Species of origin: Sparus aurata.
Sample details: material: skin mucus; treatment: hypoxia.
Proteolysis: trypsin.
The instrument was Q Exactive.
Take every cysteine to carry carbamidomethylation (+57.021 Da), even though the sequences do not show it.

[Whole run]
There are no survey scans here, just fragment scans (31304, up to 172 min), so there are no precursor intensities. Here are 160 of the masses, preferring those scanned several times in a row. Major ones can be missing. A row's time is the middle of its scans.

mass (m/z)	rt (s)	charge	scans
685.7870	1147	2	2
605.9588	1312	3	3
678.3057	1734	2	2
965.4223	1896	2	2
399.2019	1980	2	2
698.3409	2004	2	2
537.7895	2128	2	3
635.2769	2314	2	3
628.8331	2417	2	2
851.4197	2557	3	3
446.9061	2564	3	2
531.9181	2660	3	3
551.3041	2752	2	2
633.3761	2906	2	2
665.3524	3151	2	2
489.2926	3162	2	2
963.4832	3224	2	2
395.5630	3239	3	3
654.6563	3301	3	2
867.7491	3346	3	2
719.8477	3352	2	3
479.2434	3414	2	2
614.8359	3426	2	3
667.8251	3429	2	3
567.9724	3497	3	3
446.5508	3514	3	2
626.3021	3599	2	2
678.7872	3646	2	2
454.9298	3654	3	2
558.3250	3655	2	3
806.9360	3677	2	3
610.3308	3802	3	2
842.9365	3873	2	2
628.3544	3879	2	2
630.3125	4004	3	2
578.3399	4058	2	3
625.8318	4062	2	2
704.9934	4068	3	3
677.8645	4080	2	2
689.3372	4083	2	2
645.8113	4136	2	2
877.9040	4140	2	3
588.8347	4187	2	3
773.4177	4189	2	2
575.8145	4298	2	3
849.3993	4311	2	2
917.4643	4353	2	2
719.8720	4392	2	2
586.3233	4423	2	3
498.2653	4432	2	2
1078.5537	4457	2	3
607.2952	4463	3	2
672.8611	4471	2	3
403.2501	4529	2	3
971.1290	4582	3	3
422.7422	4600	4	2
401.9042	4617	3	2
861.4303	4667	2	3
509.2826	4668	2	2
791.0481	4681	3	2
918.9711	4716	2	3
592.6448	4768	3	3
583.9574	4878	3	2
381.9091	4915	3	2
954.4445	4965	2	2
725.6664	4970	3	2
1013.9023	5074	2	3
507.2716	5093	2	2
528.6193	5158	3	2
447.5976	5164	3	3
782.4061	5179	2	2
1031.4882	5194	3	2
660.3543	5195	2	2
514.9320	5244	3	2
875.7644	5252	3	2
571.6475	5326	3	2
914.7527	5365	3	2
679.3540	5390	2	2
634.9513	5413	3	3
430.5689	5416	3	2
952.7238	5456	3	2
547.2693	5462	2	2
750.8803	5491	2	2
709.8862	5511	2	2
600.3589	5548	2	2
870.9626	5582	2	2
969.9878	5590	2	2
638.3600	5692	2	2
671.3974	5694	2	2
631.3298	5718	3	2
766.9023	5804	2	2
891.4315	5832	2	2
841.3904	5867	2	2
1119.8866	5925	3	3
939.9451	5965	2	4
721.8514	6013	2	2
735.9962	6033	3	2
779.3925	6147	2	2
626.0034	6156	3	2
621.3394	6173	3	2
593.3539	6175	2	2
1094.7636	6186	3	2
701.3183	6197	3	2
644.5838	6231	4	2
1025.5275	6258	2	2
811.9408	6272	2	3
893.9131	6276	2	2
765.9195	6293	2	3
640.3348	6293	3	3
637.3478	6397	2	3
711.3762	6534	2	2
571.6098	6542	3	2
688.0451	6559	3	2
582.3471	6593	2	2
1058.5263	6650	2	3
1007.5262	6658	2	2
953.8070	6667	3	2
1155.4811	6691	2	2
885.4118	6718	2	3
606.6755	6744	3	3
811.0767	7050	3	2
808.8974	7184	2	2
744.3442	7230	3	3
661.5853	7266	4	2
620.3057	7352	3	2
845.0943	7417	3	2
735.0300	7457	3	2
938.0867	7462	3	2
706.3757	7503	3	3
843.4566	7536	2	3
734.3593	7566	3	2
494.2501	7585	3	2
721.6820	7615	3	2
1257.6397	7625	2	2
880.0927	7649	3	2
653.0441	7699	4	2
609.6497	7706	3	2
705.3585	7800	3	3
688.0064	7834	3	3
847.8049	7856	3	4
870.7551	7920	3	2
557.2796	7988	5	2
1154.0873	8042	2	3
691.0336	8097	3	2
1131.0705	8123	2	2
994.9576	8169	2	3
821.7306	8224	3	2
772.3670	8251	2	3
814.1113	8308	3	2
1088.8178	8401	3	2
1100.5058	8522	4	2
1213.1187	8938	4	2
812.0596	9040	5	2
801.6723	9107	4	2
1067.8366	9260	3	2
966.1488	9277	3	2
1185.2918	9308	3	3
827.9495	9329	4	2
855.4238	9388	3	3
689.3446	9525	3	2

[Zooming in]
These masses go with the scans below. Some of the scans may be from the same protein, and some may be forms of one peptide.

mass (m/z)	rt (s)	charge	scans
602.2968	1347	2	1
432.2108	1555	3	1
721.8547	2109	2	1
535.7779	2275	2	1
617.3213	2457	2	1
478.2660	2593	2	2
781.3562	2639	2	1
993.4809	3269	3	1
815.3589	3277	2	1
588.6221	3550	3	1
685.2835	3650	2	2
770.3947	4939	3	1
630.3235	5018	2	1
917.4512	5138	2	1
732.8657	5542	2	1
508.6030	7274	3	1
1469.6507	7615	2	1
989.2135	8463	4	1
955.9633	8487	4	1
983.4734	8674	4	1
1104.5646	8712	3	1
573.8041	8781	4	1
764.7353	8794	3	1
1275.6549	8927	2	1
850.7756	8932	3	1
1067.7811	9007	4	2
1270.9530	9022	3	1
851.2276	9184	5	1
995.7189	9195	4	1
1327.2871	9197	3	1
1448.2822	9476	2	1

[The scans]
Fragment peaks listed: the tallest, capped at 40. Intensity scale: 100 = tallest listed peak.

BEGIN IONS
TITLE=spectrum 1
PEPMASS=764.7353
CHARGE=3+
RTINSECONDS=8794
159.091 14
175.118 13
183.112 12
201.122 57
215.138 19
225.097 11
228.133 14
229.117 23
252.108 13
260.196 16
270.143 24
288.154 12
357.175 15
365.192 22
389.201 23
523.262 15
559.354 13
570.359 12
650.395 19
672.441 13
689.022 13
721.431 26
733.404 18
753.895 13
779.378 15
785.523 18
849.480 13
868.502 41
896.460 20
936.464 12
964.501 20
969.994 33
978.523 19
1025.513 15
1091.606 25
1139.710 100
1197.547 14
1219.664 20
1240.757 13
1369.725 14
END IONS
Sequences that fit:
  INHSALNWHQLENLTNFIK	secure
Protein: Calponin (cnn2, A0A671UK19)
Assignments:
- imm(W), 159.091
- b2, 228.133
- y2, 260.196
- internal LEN, 357.175
- b3, 365.192
- b5, 523.262
- y17^3+, 689.022
- b13^2+, 779.378
- y7, 849.480
- b8, 936.464
- y16^2+, 964.501
- y8, 978.523
- y9, 1091.606
- y10, 1219.664

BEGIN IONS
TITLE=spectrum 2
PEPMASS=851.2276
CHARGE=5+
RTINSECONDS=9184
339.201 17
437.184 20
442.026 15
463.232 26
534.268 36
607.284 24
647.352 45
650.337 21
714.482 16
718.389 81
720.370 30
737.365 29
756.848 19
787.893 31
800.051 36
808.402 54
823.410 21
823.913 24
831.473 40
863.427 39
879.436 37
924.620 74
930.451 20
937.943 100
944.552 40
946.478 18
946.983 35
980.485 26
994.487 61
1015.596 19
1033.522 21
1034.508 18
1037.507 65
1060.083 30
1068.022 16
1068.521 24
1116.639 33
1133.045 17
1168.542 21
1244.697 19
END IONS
Sequences that fit:
  ATTTYGLKPHDIFEANDLFENGNMTQVQTALLALANMAK	probable
Protein: Calponin (cnn2, A0A671UK19)
Assignments:
- y4, 463.232
- y5, 534.268
- y6, 647.352
- y7, 718.389
- b14^2+, 787.893
- b15^2+, 823.410
- b15^2+ isotope, 823.913
- y8, 831.473
- b17^2+, 937.943
- y9, 944.552
- b18^2+, 994.487
- y10, 1015.596
- b19^2+, 1068.022
- b19^2+ isotope, 1068.521
- y11, 1116.639
- y12, 1244.697

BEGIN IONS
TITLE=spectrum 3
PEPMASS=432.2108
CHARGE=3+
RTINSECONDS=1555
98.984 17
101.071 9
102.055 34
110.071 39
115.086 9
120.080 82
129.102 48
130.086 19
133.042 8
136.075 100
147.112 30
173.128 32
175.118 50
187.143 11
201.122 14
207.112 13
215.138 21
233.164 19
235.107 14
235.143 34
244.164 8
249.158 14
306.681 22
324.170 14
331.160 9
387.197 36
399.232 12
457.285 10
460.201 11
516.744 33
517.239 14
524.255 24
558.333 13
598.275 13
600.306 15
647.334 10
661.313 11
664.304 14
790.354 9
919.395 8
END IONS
Sequences that fit:
  VYLEEHHPDR	secure
Protein: Translationally-controlled tumor protein homolog (TPT1, A0A671WRH3)
Assignments:
- imm(E), 102.055
- imm(H), 110.071
- imm(Y), 136.075
- y1, 175.118
- a2, 235.143
- y5^2+, 331.160
- y3, 387.197
- y7^2+, 460.201
- y8^2+, 516.744
- y4, 524.255
- y9^2+, 598.275
- y5, 661.313
- y6, 790.354
- y7, 919.395

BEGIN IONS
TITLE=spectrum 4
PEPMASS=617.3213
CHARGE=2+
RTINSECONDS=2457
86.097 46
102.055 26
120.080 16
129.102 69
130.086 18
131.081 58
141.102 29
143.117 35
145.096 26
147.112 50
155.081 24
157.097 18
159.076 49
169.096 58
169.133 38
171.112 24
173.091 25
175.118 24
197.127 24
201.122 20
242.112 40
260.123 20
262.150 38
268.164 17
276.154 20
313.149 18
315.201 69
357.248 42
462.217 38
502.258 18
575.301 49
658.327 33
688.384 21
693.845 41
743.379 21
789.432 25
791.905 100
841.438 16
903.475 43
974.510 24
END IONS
Sequences that fit:
  SATANTILGEEK	secure
Protein: GTPase IMAP family member 9-like (LOC115573202, A0A671X384)
Assignments:
- imm(L/I), 86.097
- imm(E), 102.055
- y1-18, 129.102
- y1-17, 130.086
- a2, 131.081
- y1, 147.112
- b2, 159.076
- b3-18, 242.112
- b3, 260.123
- y2, 276.154
- b4-18, 313.149
- y4, 462.217
- y5, 575.301
- y6, 688.384
- y7, 789.432
- y8, 903.475
- y9, 974.510

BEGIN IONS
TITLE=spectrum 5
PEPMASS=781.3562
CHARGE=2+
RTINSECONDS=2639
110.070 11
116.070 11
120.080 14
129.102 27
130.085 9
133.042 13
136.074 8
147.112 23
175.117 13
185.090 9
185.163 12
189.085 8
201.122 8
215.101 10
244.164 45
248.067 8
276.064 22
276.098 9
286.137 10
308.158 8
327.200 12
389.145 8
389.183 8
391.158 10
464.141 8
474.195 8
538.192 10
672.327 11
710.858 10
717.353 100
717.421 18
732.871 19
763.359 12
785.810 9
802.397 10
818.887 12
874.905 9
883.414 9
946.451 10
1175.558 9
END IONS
Sequences that fit: unknown

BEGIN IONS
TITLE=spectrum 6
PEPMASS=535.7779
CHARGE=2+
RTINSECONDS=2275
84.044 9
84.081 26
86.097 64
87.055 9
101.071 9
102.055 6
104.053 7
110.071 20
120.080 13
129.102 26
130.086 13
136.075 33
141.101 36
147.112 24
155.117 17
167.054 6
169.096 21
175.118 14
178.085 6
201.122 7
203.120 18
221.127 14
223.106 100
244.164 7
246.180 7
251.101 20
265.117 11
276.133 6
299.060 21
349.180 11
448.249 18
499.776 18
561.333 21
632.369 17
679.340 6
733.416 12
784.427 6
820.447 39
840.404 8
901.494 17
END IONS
Sequences that fit:
  SYSTALVSSR	secure
Protein: SNW domain-containing protein 1 (SNW1, A0A671VEW2)
Assignments:
- imm(L/I), 86.097
- imm(Y), 136.075
- y1, 175.118
- a2, 223.106
- b2, 251.101
- y3, 349.180
- y4, 448.249
- y5, 561.333
- y6, 632.369
- y7, 733.416
- y8, 820.447

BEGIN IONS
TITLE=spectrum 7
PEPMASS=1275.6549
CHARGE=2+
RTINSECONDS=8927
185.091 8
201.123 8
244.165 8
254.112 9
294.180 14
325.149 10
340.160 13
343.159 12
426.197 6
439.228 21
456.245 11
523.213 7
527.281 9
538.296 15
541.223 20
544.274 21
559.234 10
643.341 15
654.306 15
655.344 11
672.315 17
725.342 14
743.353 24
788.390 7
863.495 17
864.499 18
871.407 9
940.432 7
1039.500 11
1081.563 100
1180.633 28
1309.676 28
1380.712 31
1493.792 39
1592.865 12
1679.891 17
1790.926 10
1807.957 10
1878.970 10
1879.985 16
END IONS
Sequences that fit:
  DTPSSALAQSVLAEVPNQVVSYFK	secure
Protein: Copine-3 (CPNE1, A0A671YCU1)
Assignments:
- internal PS, 185.091
- y2, 294.180
- internal PNQ, 340.160
- internal PSSA, 343.159
- internal VPNQ, 439.228
- internal PSSAL, 456.245
- internal PSSALA, 527.281
- internal PNQVV, 538.296
- b6-18, 541.223
- y4, 544.274
- b6, 559.234
- y5, 643.341
- b7-18, 654.306
- b7, 672.315
- b8-18, 725.342
- b8, 743.353
- b9, 871.407
- b10-18, 940.432
- b11-18, 1039.500
- y9, 1081.563
- y10, 1180.633
- y11, 1309.676
- y12, 1380.712
- y13, 1493.792
- y14, 1592.865
- y15, 1679.891
- y16-17, 1790.926
- y16, 1807.957
- y17, 1878.970
- y17 isotope, 1879.985

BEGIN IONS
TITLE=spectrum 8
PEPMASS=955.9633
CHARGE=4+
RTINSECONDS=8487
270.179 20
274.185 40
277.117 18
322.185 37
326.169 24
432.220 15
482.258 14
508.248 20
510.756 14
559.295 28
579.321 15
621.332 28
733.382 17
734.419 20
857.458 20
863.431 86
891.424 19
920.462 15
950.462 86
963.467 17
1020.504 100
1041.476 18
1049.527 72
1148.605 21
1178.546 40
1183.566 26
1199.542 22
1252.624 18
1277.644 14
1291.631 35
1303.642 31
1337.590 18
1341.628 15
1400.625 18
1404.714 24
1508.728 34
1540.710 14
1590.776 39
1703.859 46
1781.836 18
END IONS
Sequences that fit:
  DSISVFPHISHTVTMEPDSMGQFEVVSPTVNNYR	uncertain
Protein: Hephaestin (CP, A0A671YT73), if the peptide is right
Assignments:
- y7^2+, 432.220
- y7, 863.431
- b16^2+, 891.424
- y8, 950.462
- y9, 1049.527
- y10, 1148.605
- y11, 1277.644
- b12-18, 1303.642
- b16, 1781.836

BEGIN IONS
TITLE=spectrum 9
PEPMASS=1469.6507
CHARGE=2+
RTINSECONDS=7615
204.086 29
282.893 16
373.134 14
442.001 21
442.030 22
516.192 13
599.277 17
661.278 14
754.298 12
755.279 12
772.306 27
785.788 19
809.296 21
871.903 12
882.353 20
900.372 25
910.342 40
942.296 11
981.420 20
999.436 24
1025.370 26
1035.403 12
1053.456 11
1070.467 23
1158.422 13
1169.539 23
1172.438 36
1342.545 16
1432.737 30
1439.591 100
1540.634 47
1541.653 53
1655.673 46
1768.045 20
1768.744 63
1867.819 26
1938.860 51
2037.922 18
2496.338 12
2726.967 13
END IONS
Sequences that fit:
  ADGEVDGQQVAVIDTPGLFDTCEDEEK picked at isotope +1	secure
Protein: GTPase IMAP family member 9-like (LOC115573202, A0A671X384)
Assignments:
- b4, 373.134
- b8-18, 754.298
- b8-17, 755.279
- b8, 772.306
- y6, 809.296
- b9-18, 882.353
- b9, 900.372
- y7, 910.342
- b10-18, 981.420
- b10, 999.436
- y8, 1025.370
- b11-17, 1053.456
- b11, 1070.467
- b12, 1169.539
- y9, 1172.438
- y11, 1342.545
- y12, 1439.591
- y13, 1540.634
- y14, 1655.673
- y15, 1768.744
- y16, 1867.819
- y17, 1938.860
- y18, 2037.922

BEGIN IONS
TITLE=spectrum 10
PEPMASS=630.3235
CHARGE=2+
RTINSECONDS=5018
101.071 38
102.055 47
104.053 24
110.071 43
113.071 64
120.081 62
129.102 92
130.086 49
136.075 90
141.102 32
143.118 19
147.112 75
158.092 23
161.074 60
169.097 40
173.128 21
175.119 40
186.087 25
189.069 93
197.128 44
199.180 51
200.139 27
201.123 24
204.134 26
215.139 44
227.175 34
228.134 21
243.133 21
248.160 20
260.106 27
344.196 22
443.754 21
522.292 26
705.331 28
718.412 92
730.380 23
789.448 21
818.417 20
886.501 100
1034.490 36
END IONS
Sequences that fit:
  GMANPAPVFLDK	secure
Protein: Hephaestin (CP, A0A671YT73)
Assignments:
- imm(M), 104.053
- imm(F), 120.081
- y1-18, 129.102
- y1-17, 130.086
- y1, 147.112
- a2, 161.074
- b2, 189.069
- b3, 260.106
- internal PVF, 344.196
- y8^2+, 443.754
- y4, 522.292
- y6, 718.412
- y7, 789.448
- y8, 886.501

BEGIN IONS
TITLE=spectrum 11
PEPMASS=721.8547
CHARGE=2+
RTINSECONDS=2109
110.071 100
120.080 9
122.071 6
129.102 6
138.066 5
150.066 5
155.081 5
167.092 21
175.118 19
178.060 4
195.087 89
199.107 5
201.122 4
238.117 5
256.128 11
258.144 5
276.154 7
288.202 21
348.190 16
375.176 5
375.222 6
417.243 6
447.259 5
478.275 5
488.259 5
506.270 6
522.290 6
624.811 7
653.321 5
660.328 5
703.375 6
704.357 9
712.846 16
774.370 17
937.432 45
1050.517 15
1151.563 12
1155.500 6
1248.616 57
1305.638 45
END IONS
Sequences that fit:
  HGPTIYNNEEIR	secure
Protein: GTPase IMAP family member 9-like (LOC115573202, A0A671X384)
Assignments:
- imm(H), 110.071
- internal GP, 155.081
- a2, 167.092
- y1, 175.118
- b2, 195.087
- internal PT, 199.107
- internal GPT-18, 238.117
- internal GPT, 256.128
- y2, 288.202
- b4-18, 375.176
- y3, 417.243
- a5, 478.275
- b5-18, 488.259
- b5, 506.270
- y10^2+, 624.811
- y11^2+, 653.321
- y5, 660.328
- p-18^2+, 712.846
- y6, 774.370
- y7, 937.432
- y8, 1050.517
- y9, 1151.563
- b10, 1155.500
- y10, 1248.616
- y11, 1305.638

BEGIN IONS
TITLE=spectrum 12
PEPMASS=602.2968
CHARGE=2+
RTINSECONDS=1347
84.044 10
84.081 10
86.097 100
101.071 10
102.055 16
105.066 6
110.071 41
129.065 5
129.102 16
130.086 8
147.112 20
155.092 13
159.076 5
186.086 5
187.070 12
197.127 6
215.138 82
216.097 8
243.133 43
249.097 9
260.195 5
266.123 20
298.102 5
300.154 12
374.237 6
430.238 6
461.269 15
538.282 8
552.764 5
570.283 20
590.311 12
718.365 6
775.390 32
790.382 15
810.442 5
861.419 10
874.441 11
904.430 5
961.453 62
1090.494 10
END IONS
Sequences that fit:
  LEGEGQESNIK	secure
Protein: SGT1 homolog, MIS12 kinetochore complex assembly cochaperone (SUGT1, A0A671WQ40)
Assignments:
- imm(E-18), 84.044
- imm(K-17), 84.081
- imm(L/I), 86.097
- imm(Q), 101.071
- imm(E), 102.055
- y1-18, 129.102
- y1-17, 130.086
- y1, 147.112
- internal EG-28, 159.076
- internal GQ, 186.086
- internal EG, 187.070
- a2, 215.138
- b2, 243.133
- y2, 260.195
- b3, 300.154
- y3, 374.237
- y4, 461.269
- y5, 590.311
- y6, 718.365
- y7, 775.390
- y8, 904.430
- y9, 961.453
- y10, 1090.494

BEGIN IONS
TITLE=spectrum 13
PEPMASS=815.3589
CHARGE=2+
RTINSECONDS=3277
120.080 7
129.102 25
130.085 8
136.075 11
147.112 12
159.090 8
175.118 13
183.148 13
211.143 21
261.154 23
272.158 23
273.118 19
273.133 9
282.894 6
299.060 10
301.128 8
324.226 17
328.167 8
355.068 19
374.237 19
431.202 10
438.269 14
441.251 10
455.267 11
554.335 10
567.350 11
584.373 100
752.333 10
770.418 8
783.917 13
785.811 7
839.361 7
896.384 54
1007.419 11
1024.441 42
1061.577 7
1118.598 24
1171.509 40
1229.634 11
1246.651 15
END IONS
Sequences that fit:
  ASNWFQGSCSTTQR	secure
Protein: F5/8 type C domain-containing protein (A0A671TNG7)
Assignments:
- imm(F), 120.080
- imm(W), 159.090
- y1, 175.118
- b3, 273.118
- y6, 752.333
- y7, 839.361
- y8, 896.384
- y9-17, 1007.419
- y9, 1024.441
- y10, 1171.509

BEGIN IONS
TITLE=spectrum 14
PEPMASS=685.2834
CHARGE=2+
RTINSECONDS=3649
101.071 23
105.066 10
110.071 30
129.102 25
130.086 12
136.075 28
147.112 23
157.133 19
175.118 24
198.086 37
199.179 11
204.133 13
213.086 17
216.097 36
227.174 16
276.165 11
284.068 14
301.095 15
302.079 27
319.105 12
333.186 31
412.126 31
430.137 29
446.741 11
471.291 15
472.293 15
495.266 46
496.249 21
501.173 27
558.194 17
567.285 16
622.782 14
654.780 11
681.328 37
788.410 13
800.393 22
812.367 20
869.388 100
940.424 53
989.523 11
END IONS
Sequences that fit:
  CASQ(-nh3)AGMNAYGTR	favoured
Protein: Calponin (cnn2, A0A671UK19), if the peptide is right
Assignments:
- imm(Y), 136.075
- y1, 175.118
- y2, 276.165
- b3-18, 301.095
- b3, 319.105
- y3, 333.186
- b4-18, 412.126
- b4, 430.137
- y4, 496.249
- b5, 501.173
- b6, 558.194
- y5, 567.285
- y6, 681.328
- y7, 812.367
- y8, 869.388
- y9, 940.424

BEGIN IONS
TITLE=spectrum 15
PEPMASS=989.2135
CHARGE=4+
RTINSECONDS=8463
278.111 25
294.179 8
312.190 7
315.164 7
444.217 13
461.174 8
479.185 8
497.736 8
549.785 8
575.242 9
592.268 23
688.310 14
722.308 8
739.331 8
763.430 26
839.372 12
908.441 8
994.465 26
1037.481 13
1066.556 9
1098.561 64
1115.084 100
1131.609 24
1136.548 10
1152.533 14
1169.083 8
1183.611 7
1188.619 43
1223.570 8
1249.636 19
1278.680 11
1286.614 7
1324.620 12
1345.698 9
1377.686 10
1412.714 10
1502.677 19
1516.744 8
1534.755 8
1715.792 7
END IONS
Sequences that fit:
  TKDDDIPLTWDAMPANTTSQAFPITAGTPEYTEVEK	uncertain
Protein: Poly [ADP-ribose] polymerase (parp14rs1, A0A671VZ19), if the peptide is right
Assignments:
- internal PLT-18, 294.179
- internal PLT, 312.190
- y8^2+, 497.736
- b6, 688.310
- y8, 994.465
- y10, 1152.533
- y11, 1223.570
- y12, 1324.620
- b13, 1502.677
- y14-18, 1516.744
- y14, 1534.755
Probable co-eluting peptide: NYSNIFPPSATLHLSNIPPSVVEDDLK [z=3] - b2 278.111, b4 479.185, b5 592.268, b6 739.331, y10 1098.561, y13 1412.714

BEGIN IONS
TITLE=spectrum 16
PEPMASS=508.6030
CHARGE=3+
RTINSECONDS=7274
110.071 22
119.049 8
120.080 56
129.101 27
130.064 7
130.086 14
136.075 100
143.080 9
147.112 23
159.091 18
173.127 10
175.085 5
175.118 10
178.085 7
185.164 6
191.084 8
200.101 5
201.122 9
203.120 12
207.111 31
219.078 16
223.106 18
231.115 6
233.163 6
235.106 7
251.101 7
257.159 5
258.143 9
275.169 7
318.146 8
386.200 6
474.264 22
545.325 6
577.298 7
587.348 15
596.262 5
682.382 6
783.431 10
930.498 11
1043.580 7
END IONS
Sequences that fit:
  YSMVLFTHGDLLK	secure
Protein: GTPase IMAP family member 9-like (LOC115573202, A0A671X384)
Assignments:
- imm(H), 110.071
- imm(F), 120.080
- y1-18, 129.101
- y1-17, 130.086
- imm(Y), 136.075
- y1, 147.112
- internal SM-28, 191.084
- internal MV-28, 203.120
- internal SM, 219.078
- a2, 223.106
- internal MV, 231.115
- b2, 251.101
- internal SMV, 318.146
- y5, 545.325
- y6, 682.382
- y7, 783.431
- y8, 930.498
- y9, 1043.580

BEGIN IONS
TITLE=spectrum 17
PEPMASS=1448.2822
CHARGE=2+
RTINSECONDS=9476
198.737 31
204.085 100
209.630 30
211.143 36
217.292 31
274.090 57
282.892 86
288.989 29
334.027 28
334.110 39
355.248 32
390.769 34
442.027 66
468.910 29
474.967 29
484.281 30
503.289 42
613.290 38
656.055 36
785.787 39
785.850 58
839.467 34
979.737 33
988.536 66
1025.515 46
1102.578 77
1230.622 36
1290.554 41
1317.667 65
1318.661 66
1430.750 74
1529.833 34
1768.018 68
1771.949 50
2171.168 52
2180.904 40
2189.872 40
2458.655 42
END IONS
Sequences that fit:
  AGQVADAILDAVIEVLSQNPSSTLNTIR	probable
Protein: Poly [ADP-ribose] polymerase (parp14rs1, A0A671VZ19)
Assignments:
- y4, 503.289
- b7, 613.290
- y9, 988.536
- b11, 1025.515
- y10, 1102.578
- y12, 1317.667
- y12 isotope, 1318.661
- y13, 1430.750
- y16, 1771.949

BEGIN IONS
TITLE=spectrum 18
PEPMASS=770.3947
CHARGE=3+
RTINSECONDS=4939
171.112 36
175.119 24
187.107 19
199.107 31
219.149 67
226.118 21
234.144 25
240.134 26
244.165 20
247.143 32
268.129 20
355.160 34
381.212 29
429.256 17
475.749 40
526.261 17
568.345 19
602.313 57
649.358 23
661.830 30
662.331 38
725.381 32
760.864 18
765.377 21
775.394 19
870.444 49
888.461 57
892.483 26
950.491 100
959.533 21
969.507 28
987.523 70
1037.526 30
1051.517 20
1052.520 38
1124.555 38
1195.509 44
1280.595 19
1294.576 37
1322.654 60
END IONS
Sequences that fit:
  KFPNASGVSVPTSSPQSTGVFSK	probable
Protein: Poly [ADP-ribose] polymerase (parp14rs1, A0A671VZ19)
Assignments:
- internal PT-28, 171.112
- internal VS, 187.107
- internal PT, 199.107
- internal VF-28, 219.149
- internal PQ, 226.118
- y2, 234.144
- internal VF, 247.143
- y3, 381.212
- y9^2+, 475.749
- internal PNASGV, 526.261
- y13^2+, 661.830
- y13^2+ isotope, 662.331
- y7, 725.381
- b9-18, 870.444
- b9, 888.461
- y9, 950.491
- a10, 959.533
- b10-18, 969.507
- b10, 987.523
- y10, 1037.526
- y11, 1124.555
- y13, 1322.654

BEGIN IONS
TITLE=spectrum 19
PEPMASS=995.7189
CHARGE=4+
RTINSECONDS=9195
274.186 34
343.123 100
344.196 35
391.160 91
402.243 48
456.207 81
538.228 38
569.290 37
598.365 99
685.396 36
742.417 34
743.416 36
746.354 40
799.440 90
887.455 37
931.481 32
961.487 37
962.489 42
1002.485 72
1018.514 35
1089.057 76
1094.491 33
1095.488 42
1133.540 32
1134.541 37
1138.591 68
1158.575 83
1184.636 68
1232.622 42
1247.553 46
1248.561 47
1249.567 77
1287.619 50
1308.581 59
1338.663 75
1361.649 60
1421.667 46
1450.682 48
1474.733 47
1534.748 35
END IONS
Sequences that fit:
  DFQFFTGESMNPDGMVGLLNFREDGITPYMLFYK	uncertain
Protein: Translationally-controlled tumor protein homolog (TPT1, A0A671WRH3), if the peptide is right
Assignments:
- b3, 391.160
- b4, 538.228
- y7, 961.487
- y7 isotope, 962.489
- y18^2+, 1089.057
- y19^2+, 1138.591
- y9-17, 1158.575
- b23-17^2+, 1308.581
- y23^2+, 1338.663
Probable co-eluting peptide: CTQDELAASAFLTVLLDDSMGGSPVQVR [z=3] - y2 274.186, y3 402.243, y5 598.365, y6 685.396, y7 742.417, y8 799.440

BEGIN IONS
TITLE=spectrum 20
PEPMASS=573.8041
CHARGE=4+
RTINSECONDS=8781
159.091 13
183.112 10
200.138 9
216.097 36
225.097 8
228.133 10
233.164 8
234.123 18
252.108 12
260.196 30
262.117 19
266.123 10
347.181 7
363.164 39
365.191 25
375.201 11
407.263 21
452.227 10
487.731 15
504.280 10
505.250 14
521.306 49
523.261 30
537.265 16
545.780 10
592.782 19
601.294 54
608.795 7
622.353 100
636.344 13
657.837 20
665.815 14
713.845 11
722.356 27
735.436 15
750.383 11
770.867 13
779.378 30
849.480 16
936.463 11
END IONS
The same neutral mass as scan 1, at another charge and at about the same time. Shared peaks include that scan's b2, b3, b5, b8, b13^2+, y2 and y7.
Sequences that fit:
  INHSALNWHQLENLTNFIK	secure
Protein: Calponin (cnn2, A0A671UK19)
Assignments:
- imm(W), 159.091
- a2, 200.138
- internal TN, 216.097
- internal HS, 225.097
- b2, 228.133
- internal NF-28, 234.123
- internal NH, 252.108
- y2, 260.196
- internal NF, 262.117
- internal HQ, 266.123
- b3-18, 347.181
- internal TNF, 363.164
- b3, 365.191
- internal NFI, 375.201
- y3, 407.263
- b4, 452.227
- y4-17, 504.280
- b5-18, 505.250
- y4, 521.306
- b5, 523.261
- b9^2+, 537.265
- b10-17^2+, 592.782
- b10^2+, 601.294
- y5, 622.353
- b6, 636.344
- b11^2+, 657.837
- b12-17^2+, 713.845
- b12^2+, 722.356
- y6, 735.436
- b7, 750.383
- b13-17^2+, 770.867
- b13^2+, 779.378
- y7, 849.480
- b8, 936.463

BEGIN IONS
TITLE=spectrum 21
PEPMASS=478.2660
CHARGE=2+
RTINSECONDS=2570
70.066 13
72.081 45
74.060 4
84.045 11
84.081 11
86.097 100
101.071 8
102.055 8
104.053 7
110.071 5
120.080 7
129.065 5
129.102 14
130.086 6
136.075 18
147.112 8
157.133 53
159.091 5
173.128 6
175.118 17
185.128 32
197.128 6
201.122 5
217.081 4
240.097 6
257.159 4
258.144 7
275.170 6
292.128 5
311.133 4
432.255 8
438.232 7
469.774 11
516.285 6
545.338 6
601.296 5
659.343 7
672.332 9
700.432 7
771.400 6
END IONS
Sequences that fit:
  ALVAYYQK	secure
Protein: Small ribosomal subunit protein uS9 (RPS16, A0A671XB65)
Assignments:
- imm(V), 72.081
- imm(Q-17), 84.045
- imm(K-17), 84.081
- imm(L/I), 86.097
- imm(Q), 101.071
- y1-18, 129.102
- y1-17, 130.086
- imm(Y), 136.075
- y1, 147.112
- a2, 157.133
- b2, 185.128
- y2-18, 257.159
- y2-17, 258.144
- y2, 275.170
- internal YQ, 292.128
- y3, 438.232
- y4, 601.296
- y5, 672.332
- y6, 771.400

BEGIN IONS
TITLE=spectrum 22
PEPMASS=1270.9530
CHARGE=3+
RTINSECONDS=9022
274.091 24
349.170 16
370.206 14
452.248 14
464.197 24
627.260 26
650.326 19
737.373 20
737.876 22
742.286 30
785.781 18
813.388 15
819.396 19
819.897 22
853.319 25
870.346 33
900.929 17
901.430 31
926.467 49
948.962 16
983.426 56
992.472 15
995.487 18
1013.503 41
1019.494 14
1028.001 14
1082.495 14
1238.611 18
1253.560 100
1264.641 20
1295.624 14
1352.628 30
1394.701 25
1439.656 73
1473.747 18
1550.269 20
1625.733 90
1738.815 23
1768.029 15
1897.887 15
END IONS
Sequences that fit: none found

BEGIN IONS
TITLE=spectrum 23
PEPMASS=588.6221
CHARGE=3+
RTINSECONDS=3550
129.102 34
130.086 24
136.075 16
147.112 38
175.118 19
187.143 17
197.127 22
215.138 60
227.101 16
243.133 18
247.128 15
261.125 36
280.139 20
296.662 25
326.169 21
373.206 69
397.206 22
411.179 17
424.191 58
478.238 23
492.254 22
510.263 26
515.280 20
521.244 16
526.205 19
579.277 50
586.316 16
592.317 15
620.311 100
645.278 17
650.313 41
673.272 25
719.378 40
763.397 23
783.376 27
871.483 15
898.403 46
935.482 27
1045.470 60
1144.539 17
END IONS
Sequences that fit:
  AAHGSPVVFDCIHPEK	secure
Protein: a variant or close relative of Copine-3 (CPNE1, A0A671YCU1)
Assignments:
- y1-18, 129.102
- y1-17, 130.086
- y1, 147.112
- internal PV, 197.127
- internal PE, 227.101
- b6^2+, 261.125
- b3, 280.139
- y3, 373.206
- internal CIH, 411.179
- b5, 424.191
- y4-18, 492.254
- y4, 510.263
- b6, 521.244
- internal DCIH, 526.205
- a7, 592.317
- b7, 620.311
- b8, 719.378
- y6, 783.376
- y7, 898.403
- y8, 1045.470
- y9, 1144.539

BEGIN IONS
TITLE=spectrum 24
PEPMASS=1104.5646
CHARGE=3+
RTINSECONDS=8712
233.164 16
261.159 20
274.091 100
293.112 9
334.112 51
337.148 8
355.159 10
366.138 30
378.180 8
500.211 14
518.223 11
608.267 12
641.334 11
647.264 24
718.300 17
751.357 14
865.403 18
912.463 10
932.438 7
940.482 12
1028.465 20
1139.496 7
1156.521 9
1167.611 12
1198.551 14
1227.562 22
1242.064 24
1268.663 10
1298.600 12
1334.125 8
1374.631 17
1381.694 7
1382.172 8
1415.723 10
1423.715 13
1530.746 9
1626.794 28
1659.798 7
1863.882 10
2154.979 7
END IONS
Sequences that fit: unknown

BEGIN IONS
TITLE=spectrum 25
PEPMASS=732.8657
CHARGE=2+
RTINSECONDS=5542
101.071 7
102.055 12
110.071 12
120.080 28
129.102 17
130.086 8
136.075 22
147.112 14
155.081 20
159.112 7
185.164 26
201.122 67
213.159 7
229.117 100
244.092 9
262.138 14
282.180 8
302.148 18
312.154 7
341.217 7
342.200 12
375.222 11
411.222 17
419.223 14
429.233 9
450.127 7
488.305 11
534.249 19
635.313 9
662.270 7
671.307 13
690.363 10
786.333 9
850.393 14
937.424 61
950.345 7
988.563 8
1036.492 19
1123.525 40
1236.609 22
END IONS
Sequences that fit:
  VELSVSCSDLLDK	secure
Protein: Copine-3 (CPNE1, A0A671YCU1)
Assignments:
- imm(E), 102.055
- y1-18, 129.102
- y1-17, 130.086
- y1, 147.112
- a2, 201.122
- b2, 229.117
- y2, 262.138
- b3, 342.200
- y3, 375.222
- b4-18, 411.222
- b4, 429.233
- internal SCSD, 450.127
- y4, 488.305
- y6, 690.363
- y7, 850.393
- y8, 937.424
- y9, 1036.492
- y10, 1123.525
- y11, 1236.609

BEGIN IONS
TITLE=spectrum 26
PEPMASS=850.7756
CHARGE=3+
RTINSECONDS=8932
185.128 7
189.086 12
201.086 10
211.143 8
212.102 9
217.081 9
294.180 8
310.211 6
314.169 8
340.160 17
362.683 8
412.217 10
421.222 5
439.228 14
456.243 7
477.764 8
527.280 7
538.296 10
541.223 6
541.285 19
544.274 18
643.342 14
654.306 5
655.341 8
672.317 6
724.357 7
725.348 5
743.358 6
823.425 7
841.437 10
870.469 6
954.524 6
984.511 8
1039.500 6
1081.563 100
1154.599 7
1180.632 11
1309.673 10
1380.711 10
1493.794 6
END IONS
The same neutral mass as scan 7, in a different charge state and at about the same time. The peaks in common include scan 7's y2, y4, y5, y9, y10, y11, y12 and y13.
Sequences that fit:
  DTPSSALAQSVLAEVPNQVVSYFK	secure
Protein: Copine-3 (CPNE1, A0A671YCU1)
Assignments:
- internal AL, 185.128
- a2, 189.086
- internal AE, 201.086
- internal PN, 212.102
- b2, 217.081
- y2, 294.180
- internal LAE, 314.169
- internal PNQ, 340.160
- internal VPNQ, 439.228
- internal PSSAL, 456.243
- internal PSSALA, 527.280
- internal PNQVV, 538.296
- b6-18, 541.223
- y9^2+, 541.285
- y4, 544.274
- y5, 643.342
- b7-18, 654.306
- y11^2+, 655.341
- b7, 672.317
- b8-18, 725.348
- b8, 743.358
- y7, 870.469
- y8, 984.511
- b11-18, 1039.500
- y9, 1081.563
- y10, 1180.632
- y11, 1309.673
- y12, 1380.711
- y13, 1493.794

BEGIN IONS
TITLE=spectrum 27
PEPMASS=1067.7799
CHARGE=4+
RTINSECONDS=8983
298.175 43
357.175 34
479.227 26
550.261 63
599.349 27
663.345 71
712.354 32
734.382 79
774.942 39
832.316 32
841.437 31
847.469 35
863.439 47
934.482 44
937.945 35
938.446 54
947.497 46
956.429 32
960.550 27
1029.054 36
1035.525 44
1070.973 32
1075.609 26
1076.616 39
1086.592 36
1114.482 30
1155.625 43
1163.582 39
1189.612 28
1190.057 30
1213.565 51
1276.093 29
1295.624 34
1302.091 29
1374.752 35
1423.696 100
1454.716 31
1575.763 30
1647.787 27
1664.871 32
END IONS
Compared with scan 2, the neutral mass is about 15.99 Da heavier. Shared peaks include that scan's b17^2+. Shifted by that mass: that scan's y4 to 479.227, y5 to 550.261, y6 to 663.345, y7 to 734.382, y8 to 847.469.
Sequences that fit:
  ATTTYGLKPHDIFEANDLFENGNMTQVQTALLALANM(ox)AK	uncertain
Protein: Calponin (cnn2, A0A671UK19), if the peptide is right
Assignments:
- b4-18, 357.175
- y4, 479.227
- y5, 550.261
- y6-64, 599.349
- y6, 663.345
- b19^3+, 712.354
- y7, 734.382
- y8, 847.469
- b17^2+, 937.945
- b17^2+ isotope, 938.446
- y9, 960.550

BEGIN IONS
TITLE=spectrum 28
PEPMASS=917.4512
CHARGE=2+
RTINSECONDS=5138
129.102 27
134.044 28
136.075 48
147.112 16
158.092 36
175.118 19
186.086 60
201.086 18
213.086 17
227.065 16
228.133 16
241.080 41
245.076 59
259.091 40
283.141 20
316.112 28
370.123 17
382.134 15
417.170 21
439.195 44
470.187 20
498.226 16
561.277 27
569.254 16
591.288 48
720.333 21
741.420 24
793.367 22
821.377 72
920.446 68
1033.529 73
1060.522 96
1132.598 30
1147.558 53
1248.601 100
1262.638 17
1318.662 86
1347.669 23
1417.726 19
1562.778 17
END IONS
Sequences that fit:
  NASGSVGEVIVTEGCNLK	secure
Protein: Poly [ADP-ribose] polymerase (parp14rs1, A0A671VZ19)
Assignments:
- y1-18, 129.102
- y1, 147.112
- a2, 158.092
- b2, 186.086
- b5, 417.170
- b6-18, 498.226
- y5, 591.288
- y6, 720.333
- y7, 821.377
- y8, 920.446
- y9, 1033.529
- y10, 1132.598
- y12, 1318.662
- y13, 1417.726

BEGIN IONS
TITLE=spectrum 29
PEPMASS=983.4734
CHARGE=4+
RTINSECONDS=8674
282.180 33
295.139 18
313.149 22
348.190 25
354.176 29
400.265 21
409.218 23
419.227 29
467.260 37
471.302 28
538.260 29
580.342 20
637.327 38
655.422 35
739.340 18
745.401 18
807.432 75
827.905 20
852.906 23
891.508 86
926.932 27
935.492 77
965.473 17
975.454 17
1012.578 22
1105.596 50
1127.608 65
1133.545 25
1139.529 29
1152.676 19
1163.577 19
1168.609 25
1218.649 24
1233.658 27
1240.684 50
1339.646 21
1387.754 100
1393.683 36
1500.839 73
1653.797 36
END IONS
Sequences that fit:
  LPPDYQAAHHEFALNFNPTNPYCQGIQGIVEAYR	probable
Protein: Copine-3 (CPNE1, A0A671YCU1)
Assignments:
- internal NPT-18, 295.139
- internal NPT, 313.149
- y3, 409.218
- y4, 538.260
- y5, 637.327
- b13^2+, 739.340
- y7, 807.432
- b15^2+, 852.906
- y8, 935.492
- y10, 1105.596
- b20^2+, 1139.529
- y11, 1233.658
- y12, 1393.683
- y14, 1653.797

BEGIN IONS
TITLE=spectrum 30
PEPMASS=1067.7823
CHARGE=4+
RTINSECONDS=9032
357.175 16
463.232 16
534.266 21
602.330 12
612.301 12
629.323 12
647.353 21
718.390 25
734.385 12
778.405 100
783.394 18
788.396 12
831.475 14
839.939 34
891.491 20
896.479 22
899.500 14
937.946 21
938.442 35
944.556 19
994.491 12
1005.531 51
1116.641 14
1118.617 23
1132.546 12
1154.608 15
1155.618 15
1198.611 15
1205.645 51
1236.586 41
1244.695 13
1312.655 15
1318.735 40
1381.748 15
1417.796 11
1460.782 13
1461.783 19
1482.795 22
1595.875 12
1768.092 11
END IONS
Relative to scan 2, this peptide measures about 16.00 Da heavier. The peaks in common include scan 2's y4, y5, y6, y7, y8, y9, y11 and y12.
Sequences that fit:
  ATTTYGLKPHDIFEANDLFENGNM(ox)TQVQTALLALANMAK	probable
Protein: Calponin (cnn2, A0A671UK19)
Assignments:
- b4-18, 357.175
- y4, 463.232
- y5, 534.266
- y6, 647.353
- y7, 718.390
- y8, 831.475
- b17^2+, 937.946
- b17^2+ isotope, 938.442
- y9, 944.556
- b18^2+, 994.491
- y11, 1116.641
- b20^2+, 1132.546
- y12, 1244.695
Probable co-eluting peptide: TLSQAQALNNLCQLDLVISLNIPYETLR [z=3] - b6 629.323, y6 778.405, y7 891.491, y8 1005.531, y9 1118.617, b11 1154.608, y10 1205.645, y11 1318.735, y12 1417.796

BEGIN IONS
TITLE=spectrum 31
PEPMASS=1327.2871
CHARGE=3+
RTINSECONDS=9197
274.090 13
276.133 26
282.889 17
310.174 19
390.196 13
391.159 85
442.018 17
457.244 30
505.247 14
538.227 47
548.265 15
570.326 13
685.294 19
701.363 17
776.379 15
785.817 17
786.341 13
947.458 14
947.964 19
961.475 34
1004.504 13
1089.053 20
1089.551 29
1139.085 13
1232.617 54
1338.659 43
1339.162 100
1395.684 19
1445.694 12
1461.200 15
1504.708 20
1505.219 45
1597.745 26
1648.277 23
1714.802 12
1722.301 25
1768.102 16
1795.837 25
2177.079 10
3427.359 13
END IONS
Sequences that fit:
  DFQFFTGESMNPDGMVGLLNFREDGITPYMLFYK	probable
Protein: Translationally-controlled tumor protein homolog (TPT1, A0A671WRH3)
Assignments:
- internal FQ, 276.133
- y2, 310.174
- b3, 391.159
- y3, 457.244
- internal PYML, 505.247
- b4, 538.227
- y4, 570.326
- b5, 685.294
- y5, 701.363
- b6, 786.341
- y15^2+, 947.458
- y15^2+ isotope, 947.964
- y7, 961.475
- y18^2+, 1089.053
- y18^2+ isotope, 1089.551
- y23^2+, 1338.659
- y23^2+ isotope, 1339.162
- y24^2+, 1395.684
- y25^2+, 1461.200
- y26^2+, 1504.708
- y26^2+ isotope, 1505.219
- y28^2+, 1597.745
- y29^2+, 1648.277
- y18, 2177.079

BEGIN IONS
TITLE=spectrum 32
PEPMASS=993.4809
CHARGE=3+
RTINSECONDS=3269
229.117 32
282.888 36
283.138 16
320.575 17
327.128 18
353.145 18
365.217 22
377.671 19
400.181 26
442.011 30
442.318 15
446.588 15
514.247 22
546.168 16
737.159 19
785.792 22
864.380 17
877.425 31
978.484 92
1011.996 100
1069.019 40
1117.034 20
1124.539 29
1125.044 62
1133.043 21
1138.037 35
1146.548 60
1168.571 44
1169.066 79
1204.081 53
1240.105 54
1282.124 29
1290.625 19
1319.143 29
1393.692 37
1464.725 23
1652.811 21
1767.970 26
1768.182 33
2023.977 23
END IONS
Sequences that fit:
  VENGTAAAQNPATTSTAGETKPLSNSDFAK	probable
Protein: Spliceosome associated factor 3, U4/U6 recycling protein (SART3, A0A671X2E6)
Assignments:
- b2, 229.117
- internal NPA, 283.138
- y3, 365.217
- b4, 400.181
- y17^2+, 877.425
- y9, 978.484
- y20^2+, 1011.996
- y21^2+, 1069.019
- b12, 1124.539
- y22^2+, 1133.043
- y23^2+, 1168.571
- y23^2+ isotope, 1169.066
- y24^2+, 1204.081
- y13, 1393.692
- y14, 1464.725
- y16, 1652.811

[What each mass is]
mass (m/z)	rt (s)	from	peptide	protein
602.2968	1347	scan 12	LEGEGQESNIK	SUGT1
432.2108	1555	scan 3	VYLEEHHPDR	TPT1
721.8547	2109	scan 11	HGPTIYNNEEIR	GTPase IMAP family member 9-like (A0A671X384)
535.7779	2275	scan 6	SYSTALVSSR	SNW1
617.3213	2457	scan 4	SATANTILGEEK	GTPase IMAP family member 9-like (A0A671X384)
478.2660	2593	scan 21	ALVAYYQK	RPS16
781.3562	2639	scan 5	unknown	-
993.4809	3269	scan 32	VENGTAAAQNPATTSTAGETKPLSNSDFAK	SART3
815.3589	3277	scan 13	ASNWFQGSCSTTQR	F5/8 type C domain-containing protein (A0A671TNG7)
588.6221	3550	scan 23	AAHGSPVVFDCIHPEK	a variant or close relative of CPNE1
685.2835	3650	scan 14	CASQ(-nh3)AGMNAYGTR (uncertain)	cnn2, if the peptide is right
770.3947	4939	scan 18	KFPNASGVSVPTSSPQSTGVFSK	parp14rs1
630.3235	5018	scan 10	GMANPAPVFLDK	Hephaestin (A0A671YT73)
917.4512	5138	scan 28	NASGSVGEVIVTEGCNLK	parp14rs1
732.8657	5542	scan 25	VELSVSCSDLLDK	CPNE1
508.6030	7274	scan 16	YSMVLFTHGDLLK	GTPase IMAP family member 9-like (A0A671X384)
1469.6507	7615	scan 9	ADGEVDGQQVAVIDTPGLFDTCEDEEK picked at isotope +1	GTPase IMAP family member 9-like (A0A671X384)
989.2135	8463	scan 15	TKDDDIPLTWDAMPANTTSQAFPITAGTPEYTEVEK (uncertain)	parp14rs1, if the peptide is right
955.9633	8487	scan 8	DSISVFPHISHTVTMEPDSMGQFEVVSPTVNNYR (uncertain)	Hephaestin (A0A671YT73), if the peptide is right
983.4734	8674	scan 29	LPPDYQAAHHEFALNFNPTNPYCQGIQGIVEAYR	CPNE1
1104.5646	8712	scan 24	unknown	-
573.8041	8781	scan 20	INHSALNWHQLENLTNFIK	cnn2
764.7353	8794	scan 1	INHSALNWHQLENLTNFIK	cnn2
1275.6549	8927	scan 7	DTPSSALAQSVLAEVPNQVVSYFK	CPNE1
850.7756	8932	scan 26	DTPSSALAQSVLAEVPNQVVSYFK	CPNE1
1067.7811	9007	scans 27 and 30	ATTTYGLKPHDIFEANDLFENGNM(ox)TQVQTALLALANMAK	cnn2
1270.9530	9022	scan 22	unknown	-
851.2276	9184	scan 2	ATTTYGLKPHDIFEANDLFENGNMTQVQTALLALANMAK	cnn2
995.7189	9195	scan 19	DFQFFTGESMNPDGMVGLLNFREDGITPYMLFYK (uncertain)	TPT1, if the peptide is right
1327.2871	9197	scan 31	DFQFFTGESMNPDGMVGLLNFREDGITPYMLFYK	TPT1
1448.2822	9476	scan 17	AGQVADAILDAVIEVLSQNPSSTLNTIR	parp14rs1

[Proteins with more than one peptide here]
- Scans 1, 2, 20 and 30: 2 peptides of Calponin (cnn2, A0A671UK19). These scans cover residues 72-129 of its 316 residues. Scans 14 and 27 may belong here too.
- Scans 3 and 31: 2 peptides of Translationally-controlled tumor protein homolog (TPT1, A0A671WRH3). These scans cover residues 99-108 and 129-162 of its 170 residues. Scan 19 may belong here too.
- Scans 4, 9, 11 and 16: 4 peptides of GTPase IMAP family member 9-like (LOC115573202, A0A671X384). These scans cover residues 33-44, 56-67, 84-110 and 160-172 of its 378 residues.
- Scans 7, 23, 25, 26 and 29: 4 peptides of Copine-3 (CPNE1, A0A671YCU1) or of its close relatives.
- Scans 17, 18 and 28: 3 peptides of Poly [ADP-ribose] polymerase (parp14rs1, A0A671VZ19). These scans cover residues 1046-1063, 1167-1189 and 1320-1347 of its 1783 residues. Scan 15 may belong here too.